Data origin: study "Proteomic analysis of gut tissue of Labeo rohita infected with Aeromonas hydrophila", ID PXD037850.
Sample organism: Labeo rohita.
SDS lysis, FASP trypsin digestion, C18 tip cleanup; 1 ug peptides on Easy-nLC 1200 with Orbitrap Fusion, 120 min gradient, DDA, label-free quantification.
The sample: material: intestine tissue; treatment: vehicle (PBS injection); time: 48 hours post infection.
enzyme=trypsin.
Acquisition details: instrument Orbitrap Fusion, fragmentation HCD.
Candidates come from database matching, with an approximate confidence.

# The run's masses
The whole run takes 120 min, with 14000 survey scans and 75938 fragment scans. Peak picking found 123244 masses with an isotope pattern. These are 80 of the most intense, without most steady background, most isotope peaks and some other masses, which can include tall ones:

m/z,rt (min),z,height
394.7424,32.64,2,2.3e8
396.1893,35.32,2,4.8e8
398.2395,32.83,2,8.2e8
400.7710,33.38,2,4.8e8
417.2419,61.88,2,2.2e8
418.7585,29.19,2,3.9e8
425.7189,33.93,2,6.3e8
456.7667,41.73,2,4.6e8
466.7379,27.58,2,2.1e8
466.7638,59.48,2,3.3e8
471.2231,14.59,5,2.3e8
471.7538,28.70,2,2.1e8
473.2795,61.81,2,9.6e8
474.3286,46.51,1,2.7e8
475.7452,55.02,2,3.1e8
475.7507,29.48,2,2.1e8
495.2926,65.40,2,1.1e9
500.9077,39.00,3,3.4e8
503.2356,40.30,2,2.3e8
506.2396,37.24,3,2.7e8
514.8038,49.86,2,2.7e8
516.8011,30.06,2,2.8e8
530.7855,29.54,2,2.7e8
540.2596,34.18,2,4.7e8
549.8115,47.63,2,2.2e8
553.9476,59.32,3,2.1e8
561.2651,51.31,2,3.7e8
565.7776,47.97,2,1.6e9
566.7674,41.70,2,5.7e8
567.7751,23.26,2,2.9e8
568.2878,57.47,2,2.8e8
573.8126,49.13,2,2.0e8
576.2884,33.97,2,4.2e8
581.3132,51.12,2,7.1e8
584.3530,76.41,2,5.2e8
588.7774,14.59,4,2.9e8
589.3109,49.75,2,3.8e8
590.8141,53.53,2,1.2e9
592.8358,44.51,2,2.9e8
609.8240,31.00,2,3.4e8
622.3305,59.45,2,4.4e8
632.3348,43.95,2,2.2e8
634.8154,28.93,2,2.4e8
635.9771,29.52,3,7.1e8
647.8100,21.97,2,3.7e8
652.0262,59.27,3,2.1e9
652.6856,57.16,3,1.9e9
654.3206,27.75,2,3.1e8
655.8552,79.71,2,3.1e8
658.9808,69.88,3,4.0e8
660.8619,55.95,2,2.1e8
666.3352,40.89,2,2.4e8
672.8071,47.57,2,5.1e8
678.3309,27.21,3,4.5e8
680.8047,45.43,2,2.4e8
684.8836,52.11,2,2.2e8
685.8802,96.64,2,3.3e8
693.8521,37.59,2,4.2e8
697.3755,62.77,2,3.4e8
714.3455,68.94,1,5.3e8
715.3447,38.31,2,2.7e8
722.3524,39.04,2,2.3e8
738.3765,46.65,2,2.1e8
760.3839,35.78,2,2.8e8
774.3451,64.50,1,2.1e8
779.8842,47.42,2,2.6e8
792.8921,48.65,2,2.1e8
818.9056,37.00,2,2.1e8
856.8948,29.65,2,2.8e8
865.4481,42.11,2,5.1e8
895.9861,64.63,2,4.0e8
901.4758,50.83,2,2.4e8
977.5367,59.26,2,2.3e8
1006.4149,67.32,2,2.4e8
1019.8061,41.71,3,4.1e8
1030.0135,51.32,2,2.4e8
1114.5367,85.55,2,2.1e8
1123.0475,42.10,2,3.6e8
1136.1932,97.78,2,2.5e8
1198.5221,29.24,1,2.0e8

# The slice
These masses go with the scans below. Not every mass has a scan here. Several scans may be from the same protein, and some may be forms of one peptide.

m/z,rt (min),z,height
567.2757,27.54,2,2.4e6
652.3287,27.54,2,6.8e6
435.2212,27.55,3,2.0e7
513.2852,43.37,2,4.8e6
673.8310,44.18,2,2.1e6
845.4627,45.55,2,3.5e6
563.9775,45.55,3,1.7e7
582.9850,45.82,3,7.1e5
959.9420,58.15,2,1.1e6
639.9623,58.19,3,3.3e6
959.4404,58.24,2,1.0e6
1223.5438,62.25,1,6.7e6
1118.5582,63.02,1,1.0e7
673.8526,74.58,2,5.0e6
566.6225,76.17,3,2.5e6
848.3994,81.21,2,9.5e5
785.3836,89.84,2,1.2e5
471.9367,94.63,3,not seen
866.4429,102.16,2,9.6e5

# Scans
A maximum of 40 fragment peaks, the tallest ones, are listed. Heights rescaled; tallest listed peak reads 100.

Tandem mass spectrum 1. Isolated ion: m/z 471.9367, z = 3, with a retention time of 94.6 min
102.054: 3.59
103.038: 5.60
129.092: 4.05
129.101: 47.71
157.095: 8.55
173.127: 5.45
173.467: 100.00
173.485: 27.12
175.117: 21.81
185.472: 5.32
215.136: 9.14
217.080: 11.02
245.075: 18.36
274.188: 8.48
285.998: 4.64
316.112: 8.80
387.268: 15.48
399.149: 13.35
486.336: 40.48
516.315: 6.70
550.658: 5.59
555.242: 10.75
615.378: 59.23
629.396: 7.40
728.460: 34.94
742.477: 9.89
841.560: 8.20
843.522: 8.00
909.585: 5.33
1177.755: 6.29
Candidate: GVDEATIIEVLVR
ID confidence: secure
From: Annexin (ROHU_016465, A0A498NJQ3)
Peak assignments: 102.054 is Imm-E, 129.101 is a2, 157.095 is b2, 175.117 is y1, 215.136 is int. TI, 217.080 is int. DE-28, 245.075 is int. DE, 274.188 is y2, 316.112 is int. DEA, 387.268 is y3, 486.336 is y4, 555.242 is b6-18, 615.378 is y5, 728.460 is y6

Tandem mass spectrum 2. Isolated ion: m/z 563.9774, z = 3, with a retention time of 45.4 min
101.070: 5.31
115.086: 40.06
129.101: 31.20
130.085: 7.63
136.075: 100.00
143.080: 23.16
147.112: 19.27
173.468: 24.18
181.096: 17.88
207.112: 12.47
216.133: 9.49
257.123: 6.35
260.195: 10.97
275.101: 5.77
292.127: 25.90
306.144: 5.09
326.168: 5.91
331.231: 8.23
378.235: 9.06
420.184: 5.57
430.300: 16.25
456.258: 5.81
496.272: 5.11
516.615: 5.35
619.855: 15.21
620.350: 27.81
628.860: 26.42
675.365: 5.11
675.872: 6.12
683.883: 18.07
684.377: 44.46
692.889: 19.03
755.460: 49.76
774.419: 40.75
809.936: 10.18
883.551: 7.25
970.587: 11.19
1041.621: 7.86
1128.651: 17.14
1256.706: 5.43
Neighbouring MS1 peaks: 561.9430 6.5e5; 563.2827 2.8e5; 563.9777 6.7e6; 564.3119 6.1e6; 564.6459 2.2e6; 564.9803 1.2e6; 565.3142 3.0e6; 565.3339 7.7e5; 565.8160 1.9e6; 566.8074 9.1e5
Candidate: AAYQQSASKPLDVALK
ID confidence: secure
From: Annexin (ROHU_016465, A0A498NJQ3)
Peak assignments: 101.070 is Imm-Q, 115.086 is a2, 129.101 is y1-18, 130.085 is y1-17, 136.075 is Imm-Y, 143.080 is b2, 147.112 is y1, 216.133 is int. SK, 257.123 is int. QQ, 260.195 is y2, 292.127 is int. YQ, 306.144 is b3, 326.168 is int. PLD, 331.231 is y3, 378.235 is y7^2+, 420.184 is int. YQQ, 430.300 is y4, 496.272 is int. PLDVA, 516.615 is y14^3+, 619.855 is y12-18^2+, 620.350 is y12-17^2+, 628.860 is y12^2+, 683.883 is y13-18^2+, 684.377 is y13-17^2+, 692.889 is y13^2+, 755.460 is y7, 774.419 is y14^2+, 809.936 is y15^2+, 883.551 is y8, 970.587 is y9, 1041.621 is y10, 1128.651 is y11, 1256.706 is y12

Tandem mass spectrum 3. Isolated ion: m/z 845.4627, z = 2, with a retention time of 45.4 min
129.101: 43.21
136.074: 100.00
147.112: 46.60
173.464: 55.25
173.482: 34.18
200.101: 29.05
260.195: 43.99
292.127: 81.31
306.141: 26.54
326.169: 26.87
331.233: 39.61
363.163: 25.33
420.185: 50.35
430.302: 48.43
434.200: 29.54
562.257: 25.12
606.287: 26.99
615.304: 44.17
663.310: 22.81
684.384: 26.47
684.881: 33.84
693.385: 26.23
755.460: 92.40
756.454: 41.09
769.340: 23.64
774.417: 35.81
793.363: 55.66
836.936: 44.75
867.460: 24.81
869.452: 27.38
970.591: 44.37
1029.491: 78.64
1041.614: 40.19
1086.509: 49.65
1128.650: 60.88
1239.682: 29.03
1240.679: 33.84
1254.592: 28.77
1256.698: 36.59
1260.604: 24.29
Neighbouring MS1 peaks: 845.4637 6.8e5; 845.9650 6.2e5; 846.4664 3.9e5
The same neutral mass as scan 2, in a different charge state and at about the same time. Recurring here: that scan's y3, y4, y7, y9, y10, y11, y12 and y14^2+.
Candidate: AAYQQSASKPLDVALK
ID confidence: secure
From: Annexin (ROHU_016465, A0A498NJQ3)
Peak assignments: 129.101 is y1-18, 136.074 is Imm-Y, 147.112 is y1, 260.195 is y2, 292.127 is int. YQ, 306.141 is b3, 326.169 is int. PLD, 331.233 is y3, 363.163 is int. AYQ, 420.185 is int. YQQ, 430.302 is y4, 434.200 is b4, 562.257 is b5, 684.384 is y13-17^2+, 684.881 is y13-17^2+ iso1, 755.460 is y7, 774.417 is y14^2+, 836.936 is parent-17^2+, 970.591 is y9, 1041.614 is y10, 1128.650 is y11, 1239.682 is y12-17, 1240.679 is y12-17 iso1, 1256.698 is y12, 1260.604 is b12

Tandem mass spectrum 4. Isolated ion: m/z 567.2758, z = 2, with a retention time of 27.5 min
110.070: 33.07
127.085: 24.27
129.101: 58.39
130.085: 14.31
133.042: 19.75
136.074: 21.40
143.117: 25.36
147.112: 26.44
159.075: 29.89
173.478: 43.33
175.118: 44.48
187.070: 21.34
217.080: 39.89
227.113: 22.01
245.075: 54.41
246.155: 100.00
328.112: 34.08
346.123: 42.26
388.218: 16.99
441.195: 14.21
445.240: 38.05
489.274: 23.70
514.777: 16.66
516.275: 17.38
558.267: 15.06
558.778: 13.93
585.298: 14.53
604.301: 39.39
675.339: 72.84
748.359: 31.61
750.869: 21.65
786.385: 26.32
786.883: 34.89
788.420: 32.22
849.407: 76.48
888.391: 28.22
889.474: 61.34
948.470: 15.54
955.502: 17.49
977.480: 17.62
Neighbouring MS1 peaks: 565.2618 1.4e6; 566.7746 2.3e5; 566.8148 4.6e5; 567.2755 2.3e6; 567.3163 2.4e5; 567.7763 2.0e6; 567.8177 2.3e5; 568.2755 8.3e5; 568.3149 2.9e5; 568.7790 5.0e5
Candidate: DETLADKDAR
ID confidence: secure
From: Annexin (ROHU_016465, A0A498NJQ3)
Peak assignments: 159.075 is int. AD-28, 175.118 is y1, 187.070 is int. AD, 217.080 is a2, 245.075 is b2, 246.155 is y2, 328.112 is b3-18, 346.123 is b3, 441.195 is b4-18, 445.240 is y8^2+, 489.274 is y4, 558.267 is parent-18^2+, 604.301 is y5, 675.339 is y6, 788.420 is y7, 888.391 is b8, 889.474 is y8

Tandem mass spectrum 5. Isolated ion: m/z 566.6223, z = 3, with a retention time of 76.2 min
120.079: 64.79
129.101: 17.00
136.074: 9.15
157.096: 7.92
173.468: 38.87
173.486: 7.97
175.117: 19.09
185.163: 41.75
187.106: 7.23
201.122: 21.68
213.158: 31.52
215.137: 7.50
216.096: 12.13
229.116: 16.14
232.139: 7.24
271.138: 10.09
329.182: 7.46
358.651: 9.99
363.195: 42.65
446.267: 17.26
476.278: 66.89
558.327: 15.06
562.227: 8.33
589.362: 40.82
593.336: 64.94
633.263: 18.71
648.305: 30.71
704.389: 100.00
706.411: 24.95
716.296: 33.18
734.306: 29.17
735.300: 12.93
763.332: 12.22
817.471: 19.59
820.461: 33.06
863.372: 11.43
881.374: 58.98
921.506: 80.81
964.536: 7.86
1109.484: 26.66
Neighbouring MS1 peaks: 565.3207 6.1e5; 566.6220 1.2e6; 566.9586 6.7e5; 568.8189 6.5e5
Candidate: KGTDC(cam)ATFIDILTSR
ID confidence: secure
From: Annexin (ROHU_016465, A0A498NJQ3)
Peak assignments: 120.079 is Imm-F, 175.117 is y1, 201.122 is int. ID-28, 215.137 is int. LT, 229.116 is int. ID, 358.651 is b7-18^2+, 363.195 is y3, 476.278 is y4, 562.227 is b5, 589.362 is y5, 633.263 is b6, 704.389 is y6, 716.296 is b7-18, 734.306 is b7, 817.471 is y7, 863.372 is b8-18, 881.374 is b8, 964.536 is y8, 1109.484 is b10
Probable co-eluting peptide: VLTNIFTIGR (2+), giving 213.158 is b2, 232.139 is y2, 446.267 is y4, 593.336 is y5, 820.461 is y7, 921.506 is y8

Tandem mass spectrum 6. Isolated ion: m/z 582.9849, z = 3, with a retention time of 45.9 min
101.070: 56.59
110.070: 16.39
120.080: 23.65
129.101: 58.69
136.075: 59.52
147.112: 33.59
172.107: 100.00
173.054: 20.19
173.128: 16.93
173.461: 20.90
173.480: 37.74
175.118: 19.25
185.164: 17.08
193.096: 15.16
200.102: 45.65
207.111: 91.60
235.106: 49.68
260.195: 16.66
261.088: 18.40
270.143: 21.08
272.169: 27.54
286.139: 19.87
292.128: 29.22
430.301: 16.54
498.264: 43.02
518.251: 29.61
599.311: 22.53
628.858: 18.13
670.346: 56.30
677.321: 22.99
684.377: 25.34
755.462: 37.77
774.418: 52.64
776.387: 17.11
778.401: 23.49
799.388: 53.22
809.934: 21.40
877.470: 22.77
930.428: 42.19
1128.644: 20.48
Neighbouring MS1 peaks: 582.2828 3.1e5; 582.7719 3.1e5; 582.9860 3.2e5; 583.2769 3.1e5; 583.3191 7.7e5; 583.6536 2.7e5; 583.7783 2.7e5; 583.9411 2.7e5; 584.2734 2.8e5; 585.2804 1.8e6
Compared with scan 3, the neutral mass is about 57.02 Da heavier. The peaks in common include that scan's y1, y2, y4, y7, y11 and y14^2+.
Candidate: (cam)-AAYQQSASKPLDVALK
ID confidence: favoured
From: Annexin (ROHU_016465, A0A498NJQ3), if the peptide is right
Peak assignments: 101.070 is a1, 129.101 is y1-18, 136.075 is Imm-Y, 147.112 is y1, 172.107 is a2, 200.102 is b2, 260.195 is y2, 286.139 is int. DVA, 430.301 is y4, 628.858 is y12^2+, 684.377 is y13-17^2+, 755.462 is y7, 774.418 is y14^2+, 809.934 is y15^2+, 1128.644 is y11

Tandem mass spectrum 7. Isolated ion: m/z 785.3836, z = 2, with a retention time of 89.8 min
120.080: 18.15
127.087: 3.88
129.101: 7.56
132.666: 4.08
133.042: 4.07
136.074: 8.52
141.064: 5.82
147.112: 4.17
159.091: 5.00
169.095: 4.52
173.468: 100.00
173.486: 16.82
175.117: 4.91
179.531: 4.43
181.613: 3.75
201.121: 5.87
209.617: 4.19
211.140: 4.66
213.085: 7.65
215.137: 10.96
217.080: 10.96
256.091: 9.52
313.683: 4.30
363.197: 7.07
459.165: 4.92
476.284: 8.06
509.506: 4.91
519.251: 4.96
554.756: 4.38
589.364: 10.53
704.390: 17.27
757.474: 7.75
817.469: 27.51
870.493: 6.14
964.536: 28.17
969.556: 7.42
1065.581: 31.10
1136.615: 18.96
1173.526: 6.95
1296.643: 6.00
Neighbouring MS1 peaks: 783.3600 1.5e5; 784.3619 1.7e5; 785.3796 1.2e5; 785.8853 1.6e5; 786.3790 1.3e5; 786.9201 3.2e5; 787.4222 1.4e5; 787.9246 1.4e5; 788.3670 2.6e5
Relative to scan 5, the neutral mass is about 128.09 Da lighter. Recurring here: scan 5's y1, y3, y4, y5, y6, y7 and y8.
Candidate: GTDC(cam)ATFIDILTSR
ID confidence: secure
From: Annexin (ROHU_016465, A0A498NJQ3)
Peak assignments: 120.080 is Imm-F, 133.042 is Imm-C(cam), 141.064 is b2-18, 175.117 is y1, 215.137 is int. LT, 217.080 is int. TD, 256.091 is b3-18, 363.197 is y3, 476.284 is y4, 589.364 is y5, 704.390 is y6, 817.469 is y7, 964.536 is y8, 1065.581 is y9, 1136.615 is y10, 1296.643 is y11

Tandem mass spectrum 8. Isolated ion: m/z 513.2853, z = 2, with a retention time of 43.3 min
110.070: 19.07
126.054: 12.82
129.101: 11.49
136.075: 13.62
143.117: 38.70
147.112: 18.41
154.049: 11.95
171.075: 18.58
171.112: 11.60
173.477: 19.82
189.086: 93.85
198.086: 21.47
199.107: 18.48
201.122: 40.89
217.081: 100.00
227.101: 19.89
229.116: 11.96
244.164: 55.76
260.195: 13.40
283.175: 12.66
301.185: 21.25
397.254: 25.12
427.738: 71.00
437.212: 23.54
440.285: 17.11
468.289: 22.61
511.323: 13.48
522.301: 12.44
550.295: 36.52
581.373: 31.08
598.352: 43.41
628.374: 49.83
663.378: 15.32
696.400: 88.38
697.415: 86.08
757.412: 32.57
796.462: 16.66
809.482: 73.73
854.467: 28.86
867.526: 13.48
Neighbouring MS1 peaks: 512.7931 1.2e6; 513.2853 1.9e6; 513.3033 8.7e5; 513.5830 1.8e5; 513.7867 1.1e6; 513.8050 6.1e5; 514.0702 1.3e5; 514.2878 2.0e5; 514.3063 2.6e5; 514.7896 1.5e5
Candidate: SEIDLAHIK
ID confidence: secure
From: Annexin (ROHU_016465, A0A498NJQ3)
Peak assignments: 110.070 is Imm-H, 129.101 is y1-18, 147.112 is y1, 189.086 is a2, 217.081 is b2, 260.195 is y2, 397.254 is y3, 437.212 is int. DLAH, 468.289 is y4, 581.373 is y5, 696.400 is y6, 809.482 is y7
Probable co-eluting peptide: GTGIVSAPVPK (2+), giving 244.164 is y2, 440.285 is y4, 511.323 is y5, 598.352 is y6, 697.415 is y7, 867.526 is y9

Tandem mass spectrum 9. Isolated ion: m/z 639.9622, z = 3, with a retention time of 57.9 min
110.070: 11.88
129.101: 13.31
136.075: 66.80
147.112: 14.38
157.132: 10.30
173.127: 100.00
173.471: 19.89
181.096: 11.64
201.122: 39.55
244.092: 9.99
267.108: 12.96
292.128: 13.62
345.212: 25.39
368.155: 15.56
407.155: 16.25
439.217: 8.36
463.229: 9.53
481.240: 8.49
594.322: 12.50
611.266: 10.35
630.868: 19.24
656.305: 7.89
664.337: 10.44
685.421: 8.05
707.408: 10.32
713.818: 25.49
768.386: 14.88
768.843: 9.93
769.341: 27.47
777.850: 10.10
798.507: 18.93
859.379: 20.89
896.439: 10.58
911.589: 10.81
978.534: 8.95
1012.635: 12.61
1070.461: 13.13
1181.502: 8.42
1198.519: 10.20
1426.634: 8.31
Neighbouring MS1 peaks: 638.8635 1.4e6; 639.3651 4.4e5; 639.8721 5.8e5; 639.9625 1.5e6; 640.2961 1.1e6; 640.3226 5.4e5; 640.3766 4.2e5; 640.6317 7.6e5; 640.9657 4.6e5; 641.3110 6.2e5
Candidate: SLYQDIQDDTKGDYEK
ID confidence: secure
From: Annexin (ROHU_016465, A0A498NJQ3)
Peak assignments: 129.101 is y1-18, 136.075 is Imm-Y, 147.112 is y1, 173.127 is a2, 201.122 is b2, 244.092 is int. QD, 292.128 is int. YQ, 407.155 is int. YQD, 439.217 is y3, 611.266 is y5, 656.305 is y11^2+, 713.818 is y12^2+, 768.843 is y13-18^2+, 769.341 is y13-17^2+, 777.850 is y13^2+, 859.379 is y14^2+, 1070.461 is y9, 1181.502 is y10-17, 1198.519 is y10, 1426.634 is y12

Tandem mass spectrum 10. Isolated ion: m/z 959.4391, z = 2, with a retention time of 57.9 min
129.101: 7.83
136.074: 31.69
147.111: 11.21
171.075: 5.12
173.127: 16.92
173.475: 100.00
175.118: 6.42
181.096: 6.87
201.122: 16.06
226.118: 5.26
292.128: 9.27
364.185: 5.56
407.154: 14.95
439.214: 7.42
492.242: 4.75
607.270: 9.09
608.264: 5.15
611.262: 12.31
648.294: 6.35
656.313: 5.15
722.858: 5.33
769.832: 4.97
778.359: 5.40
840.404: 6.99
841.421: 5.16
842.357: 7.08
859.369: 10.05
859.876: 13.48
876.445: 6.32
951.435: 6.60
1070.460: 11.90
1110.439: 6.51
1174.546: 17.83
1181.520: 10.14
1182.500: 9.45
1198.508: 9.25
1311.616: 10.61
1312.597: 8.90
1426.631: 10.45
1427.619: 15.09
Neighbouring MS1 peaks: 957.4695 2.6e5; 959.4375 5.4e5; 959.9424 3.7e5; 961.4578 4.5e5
The same neutral mass as scan 9, at another charge and at about the same time. Recurring here: that scan's y1, y3, y5, y9, y10, y11^2+, y12 and y14^2+.
Candidate: SLYQDIQDDTKGDYEK
ID confidence: secure
From: Annexin (ROHU_016465, A0A498NJQ3)
Peak assignments: 129.101 is y1-18, 136.074 is Imm-Y, 147.111 is y1, 173.127 is a2, 201.122 is b2, 364.185 is b3, 407.154 is int. YQD, 439.214 is y3, 492.242 is b4, 607.270 is b5, 611.262 is y5, 656.313 is y11^2+, 840.404 is y7, 859.369 is y14^2+, 859.876 is y14^2+ iso1, 1070.460 is y9, 1198.508 is y10, 1311.616 is y11, 1426.631 is y12

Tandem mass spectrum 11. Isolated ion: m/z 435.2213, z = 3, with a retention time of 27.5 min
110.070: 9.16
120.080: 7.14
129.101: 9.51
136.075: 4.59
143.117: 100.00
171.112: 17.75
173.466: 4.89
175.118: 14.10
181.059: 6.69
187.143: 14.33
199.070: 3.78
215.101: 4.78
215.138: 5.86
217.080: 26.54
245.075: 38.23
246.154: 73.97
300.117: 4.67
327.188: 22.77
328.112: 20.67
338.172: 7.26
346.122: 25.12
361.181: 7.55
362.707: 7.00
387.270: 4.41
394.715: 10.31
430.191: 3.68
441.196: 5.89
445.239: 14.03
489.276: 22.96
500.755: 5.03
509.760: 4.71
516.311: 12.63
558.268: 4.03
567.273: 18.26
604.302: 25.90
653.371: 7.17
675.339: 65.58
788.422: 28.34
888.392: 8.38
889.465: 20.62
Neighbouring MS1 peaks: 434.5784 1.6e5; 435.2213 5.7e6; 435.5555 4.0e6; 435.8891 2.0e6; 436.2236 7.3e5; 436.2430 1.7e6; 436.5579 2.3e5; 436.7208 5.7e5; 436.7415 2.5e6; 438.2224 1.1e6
Against scan 4, this peptide measures about 170.11 Da heavier. The two peak together, so the shorter may have broken off the longer in the ion source. Shared peaks include that scan's y1, y2, y4, y5, y6, y7, y8 and y8^2+.
Candidate: AVDETLADKDAR
ID confidence: secure
From: Annexin (ROHU_016465, A0A498NJQ3)
Peak assignments: 143.117 is a2, 171.112 is b2, 175.118 is y1, 187.143 is int. TL-28, 215.101 is int. VD, 215.138 is int. TL, 217.080 is int. DE-28, 245.075 is int. DE, 246.154 is y2, 328.112 is int. DET-18, 338.172 is y6^2+, 346.122 is int. DET, 361.181 is y3, 394.715 is y7^2+, 430.191 is int. ADKD, 445.239 is y8^2+, 489.276 is y4, 500.755 is y9-18^2+, 509.760 is y9^2+, 558.268 is y10-18^2+, 567.273 is y10^2+, 604.302 is y5, 675.339 is y6, 788.422 is y7, 889.465 is y8

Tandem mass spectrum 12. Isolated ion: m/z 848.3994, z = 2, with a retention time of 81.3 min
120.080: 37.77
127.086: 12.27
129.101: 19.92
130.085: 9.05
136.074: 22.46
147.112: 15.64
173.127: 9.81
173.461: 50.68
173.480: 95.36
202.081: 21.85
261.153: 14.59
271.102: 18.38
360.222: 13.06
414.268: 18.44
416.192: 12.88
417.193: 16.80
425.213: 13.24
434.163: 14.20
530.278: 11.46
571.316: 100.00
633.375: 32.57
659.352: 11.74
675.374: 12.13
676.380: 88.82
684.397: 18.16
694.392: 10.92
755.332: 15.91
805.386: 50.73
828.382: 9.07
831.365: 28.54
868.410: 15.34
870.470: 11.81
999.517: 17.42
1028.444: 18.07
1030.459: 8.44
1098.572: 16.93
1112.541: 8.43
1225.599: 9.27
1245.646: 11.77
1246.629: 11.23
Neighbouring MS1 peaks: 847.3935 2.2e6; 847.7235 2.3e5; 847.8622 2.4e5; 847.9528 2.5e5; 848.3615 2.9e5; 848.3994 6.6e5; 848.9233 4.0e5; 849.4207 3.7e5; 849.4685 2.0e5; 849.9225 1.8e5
Candidate: not identified

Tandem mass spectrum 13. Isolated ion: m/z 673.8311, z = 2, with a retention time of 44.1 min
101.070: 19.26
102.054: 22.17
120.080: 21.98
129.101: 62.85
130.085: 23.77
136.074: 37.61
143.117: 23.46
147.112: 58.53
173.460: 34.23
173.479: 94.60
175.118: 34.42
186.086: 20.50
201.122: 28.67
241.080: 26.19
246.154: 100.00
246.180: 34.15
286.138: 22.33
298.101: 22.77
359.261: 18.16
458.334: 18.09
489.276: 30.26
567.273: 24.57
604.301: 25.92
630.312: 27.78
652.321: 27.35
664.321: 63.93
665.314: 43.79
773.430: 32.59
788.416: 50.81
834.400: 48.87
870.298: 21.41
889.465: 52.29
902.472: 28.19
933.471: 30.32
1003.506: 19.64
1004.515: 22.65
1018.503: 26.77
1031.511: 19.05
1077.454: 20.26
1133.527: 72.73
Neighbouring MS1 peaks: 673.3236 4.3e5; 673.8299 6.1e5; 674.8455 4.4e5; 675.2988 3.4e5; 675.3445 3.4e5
Against scan 11, this peptide measures about 43.01 Da heavier. Shared peaks include that scan's y1, y2, y4, y5, y7, y8 and y10^2+.
Candidate: (carb)-AVDETLADKDAR
ID confidence: favoured
From: Annexin (ROHU_016465, A0A498NJQ3), if the peptide is right
Peak assignments: 102.054 is Imm-E, 175.118 is y1, 246.154 is y2, 489.276 is y4, 567.273 is y10^2+, 604.301 is y5, 665.314 is parent-17^2+, 788.416 is y7, 889.465 is y8, 1018.503 is y9, 1133.527 is y10

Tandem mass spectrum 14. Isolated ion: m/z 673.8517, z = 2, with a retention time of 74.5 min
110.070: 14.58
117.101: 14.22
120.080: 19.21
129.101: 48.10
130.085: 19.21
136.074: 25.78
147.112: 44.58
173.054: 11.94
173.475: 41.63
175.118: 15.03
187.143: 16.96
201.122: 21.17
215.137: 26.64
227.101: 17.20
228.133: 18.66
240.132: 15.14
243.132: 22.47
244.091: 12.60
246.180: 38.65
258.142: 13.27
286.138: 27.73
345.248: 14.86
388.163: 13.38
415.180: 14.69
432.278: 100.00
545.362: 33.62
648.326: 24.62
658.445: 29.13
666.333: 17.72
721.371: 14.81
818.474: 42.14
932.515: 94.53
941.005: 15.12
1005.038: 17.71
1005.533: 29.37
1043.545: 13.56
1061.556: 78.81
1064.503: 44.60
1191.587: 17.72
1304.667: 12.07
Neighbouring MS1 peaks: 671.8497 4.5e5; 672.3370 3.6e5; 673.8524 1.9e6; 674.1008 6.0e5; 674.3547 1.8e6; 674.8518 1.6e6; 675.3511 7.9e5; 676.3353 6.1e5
Candidate: GDIENC(cam)LISVVK
ID confidence: secure
From: Annexin (ROHU_016465, A0A498NJQ3)
Peak assignments: 129.101 is y1-18, 130.085 is y1-17, 147.112 is y1, 173.054 is b2, 201.122 is int. IS, 215.137 is int. IE-28, 243.132 is int. IE, 244.091 is int. EN, 246.180 is y2, 258.142 is a3, 286.138 is b3, 345.248 is y3, 388.163 is int. NC(cam)L, 415.180 is b4, 432.278 is y4, 545.362 is y5, 658.445 is y6, 818.474 is y7, 932.515 is y8, 1043.545 is y9-18, 1061.556 is y9

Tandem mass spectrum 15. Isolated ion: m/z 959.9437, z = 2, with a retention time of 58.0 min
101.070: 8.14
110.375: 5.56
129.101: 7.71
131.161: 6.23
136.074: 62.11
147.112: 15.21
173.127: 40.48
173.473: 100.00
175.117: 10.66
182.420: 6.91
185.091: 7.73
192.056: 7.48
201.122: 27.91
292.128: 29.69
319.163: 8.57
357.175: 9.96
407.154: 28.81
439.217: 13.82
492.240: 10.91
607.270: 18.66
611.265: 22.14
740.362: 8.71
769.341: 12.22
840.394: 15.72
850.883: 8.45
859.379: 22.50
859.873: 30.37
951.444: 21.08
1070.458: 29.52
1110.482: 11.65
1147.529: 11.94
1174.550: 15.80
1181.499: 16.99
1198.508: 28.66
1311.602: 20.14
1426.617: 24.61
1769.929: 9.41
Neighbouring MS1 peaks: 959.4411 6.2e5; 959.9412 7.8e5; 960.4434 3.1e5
Candidate: SLYQDIQDDTKGDYEK at M+1
ID confidence: secure
From: Annexin (ROHU_016465, A0A498NJQ3)
Peak assignments: 101.070 is Imm-Q, 129.101 is y1-18, 136.074 is Imm-Y, 147.112 is y1, 173.127 is a2, 201.122 is b2, 292.128 is int. YQ, 357.175 is int. QDI, 407.154 is int. YQD, 439.217 is y3, 492.240 is b4, 607.270 is b5, 611.265 is y5, 769.341 is y13-17^2+, 840.394 is y7, 859.379 is y14^2+, 859.873 is y14^2+ iso1, 1070.458 is y9, 1181.499 is y10-17, 1198.508 is y10, 1311.602 is y11, 1426.617 is y12

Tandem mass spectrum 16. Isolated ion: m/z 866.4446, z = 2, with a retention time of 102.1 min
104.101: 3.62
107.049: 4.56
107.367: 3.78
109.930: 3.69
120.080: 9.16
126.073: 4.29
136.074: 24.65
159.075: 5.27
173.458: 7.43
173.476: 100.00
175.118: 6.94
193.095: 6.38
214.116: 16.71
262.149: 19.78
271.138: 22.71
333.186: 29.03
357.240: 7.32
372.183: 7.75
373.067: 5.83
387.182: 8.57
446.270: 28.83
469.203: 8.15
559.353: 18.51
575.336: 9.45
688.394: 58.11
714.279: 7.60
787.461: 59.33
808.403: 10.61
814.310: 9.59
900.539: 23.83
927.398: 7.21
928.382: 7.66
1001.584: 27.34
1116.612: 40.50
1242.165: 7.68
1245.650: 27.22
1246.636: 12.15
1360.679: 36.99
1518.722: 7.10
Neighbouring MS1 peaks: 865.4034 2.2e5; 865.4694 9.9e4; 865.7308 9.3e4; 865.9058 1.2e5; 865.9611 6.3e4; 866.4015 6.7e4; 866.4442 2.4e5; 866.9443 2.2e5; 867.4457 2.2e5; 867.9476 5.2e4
Candidate: (carb)-GLGTDEDTLVEILASR
ID confidence: probable
From: Annexin (ROHU_016465, A0A498NJQ3)
Peak assignments: 159.075 is int. GT, 175.118 is y1, 214.116 is b2, 262.149 is y2, 271.138 is b3, 333.186 is y3, 372.183 is b4, 387.182 is int. LGTD, 446.270 is y4, 469.203 is b5-18, 559.353 is y5, 688.394 is y6, 787.461 is y7, 814.310 is b8-18, 900.539 is y8, 927.398 is b9-18, 1001.584 is y9, 1116.612 is y10, 1245.650 is y11, 1360.679 is y12

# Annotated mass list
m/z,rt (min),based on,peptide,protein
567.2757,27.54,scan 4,DETLADKDAR,Annexin (A0A498NJQ3)
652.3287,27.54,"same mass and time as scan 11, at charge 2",AVDETLADKDAR,Annexin (A0A498NJQ3)
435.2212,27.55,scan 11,AVDETLADKDAR,Annexin (A0A498NJQ3)
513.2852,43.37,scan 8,SEIDLAHIK,Annexin (A0A498NJQ3)
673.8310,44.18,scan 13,(carb)-AVDETLADKDAR (uncertain),"Annexin (A0A498NJQ3), if the peptide is right"
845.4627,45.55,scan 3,AAYQQSASKPLDVALK,Annexin (A0A498NJQ3)
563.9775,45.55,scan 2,AAYQQSASKPLDVALK,Annexin (A0A498NJQ3)
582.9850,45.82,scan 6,(cam)-AAYQQSASKPLDVALK (uncertain),"Annexin (A0A498NJQ3), if the peptide is right"
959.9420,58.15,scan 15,SLYQDIQDDTKGDYEK at M+1,Annexin (A0A498NJQ3)
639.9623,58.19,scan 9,SLYQDIQDDTKGDYEK,Annexin (A0A498NJQ3)
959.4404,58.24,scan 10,SLYQDIQDDTKGDYEK,Annexin (A0A498NJQ3)
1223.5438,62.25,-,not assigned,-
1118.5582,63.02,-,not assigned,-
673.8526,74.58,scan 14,GDIENC(cam)LISVVK,Annexin (A0A498NJQ3)
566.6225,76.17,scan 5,KGTDC(cam)ATFIDILTSR,Annexin (A0A498NJQ3)
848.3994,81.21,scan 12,not assigned,-
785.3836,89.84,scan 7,GTDC(cam)ATFIDILTSR,Annexin (A0A498NJQ3)
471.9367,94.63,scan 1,GVDEATIIEVLVR,Annexin (A0A498NJQ3)
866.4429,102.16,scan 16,(carb)-GLGTDEDTLVEILASR,Annexin (A0A498NJQ3)

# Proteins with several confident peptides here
- Scans 1, 2, 3, 4, 5, 7, 8, 9, 10, 11, 14, 15 and 16: 10 peptides of Annexin (ROHU_016465, A0A498NJQ3). These scans cover residues 54-66, 77-92, 124-139, 188-199, 209-223, 253-264, 301-309 and 319-334 of its 342 residues. Scans 6 and 13 may belong here too.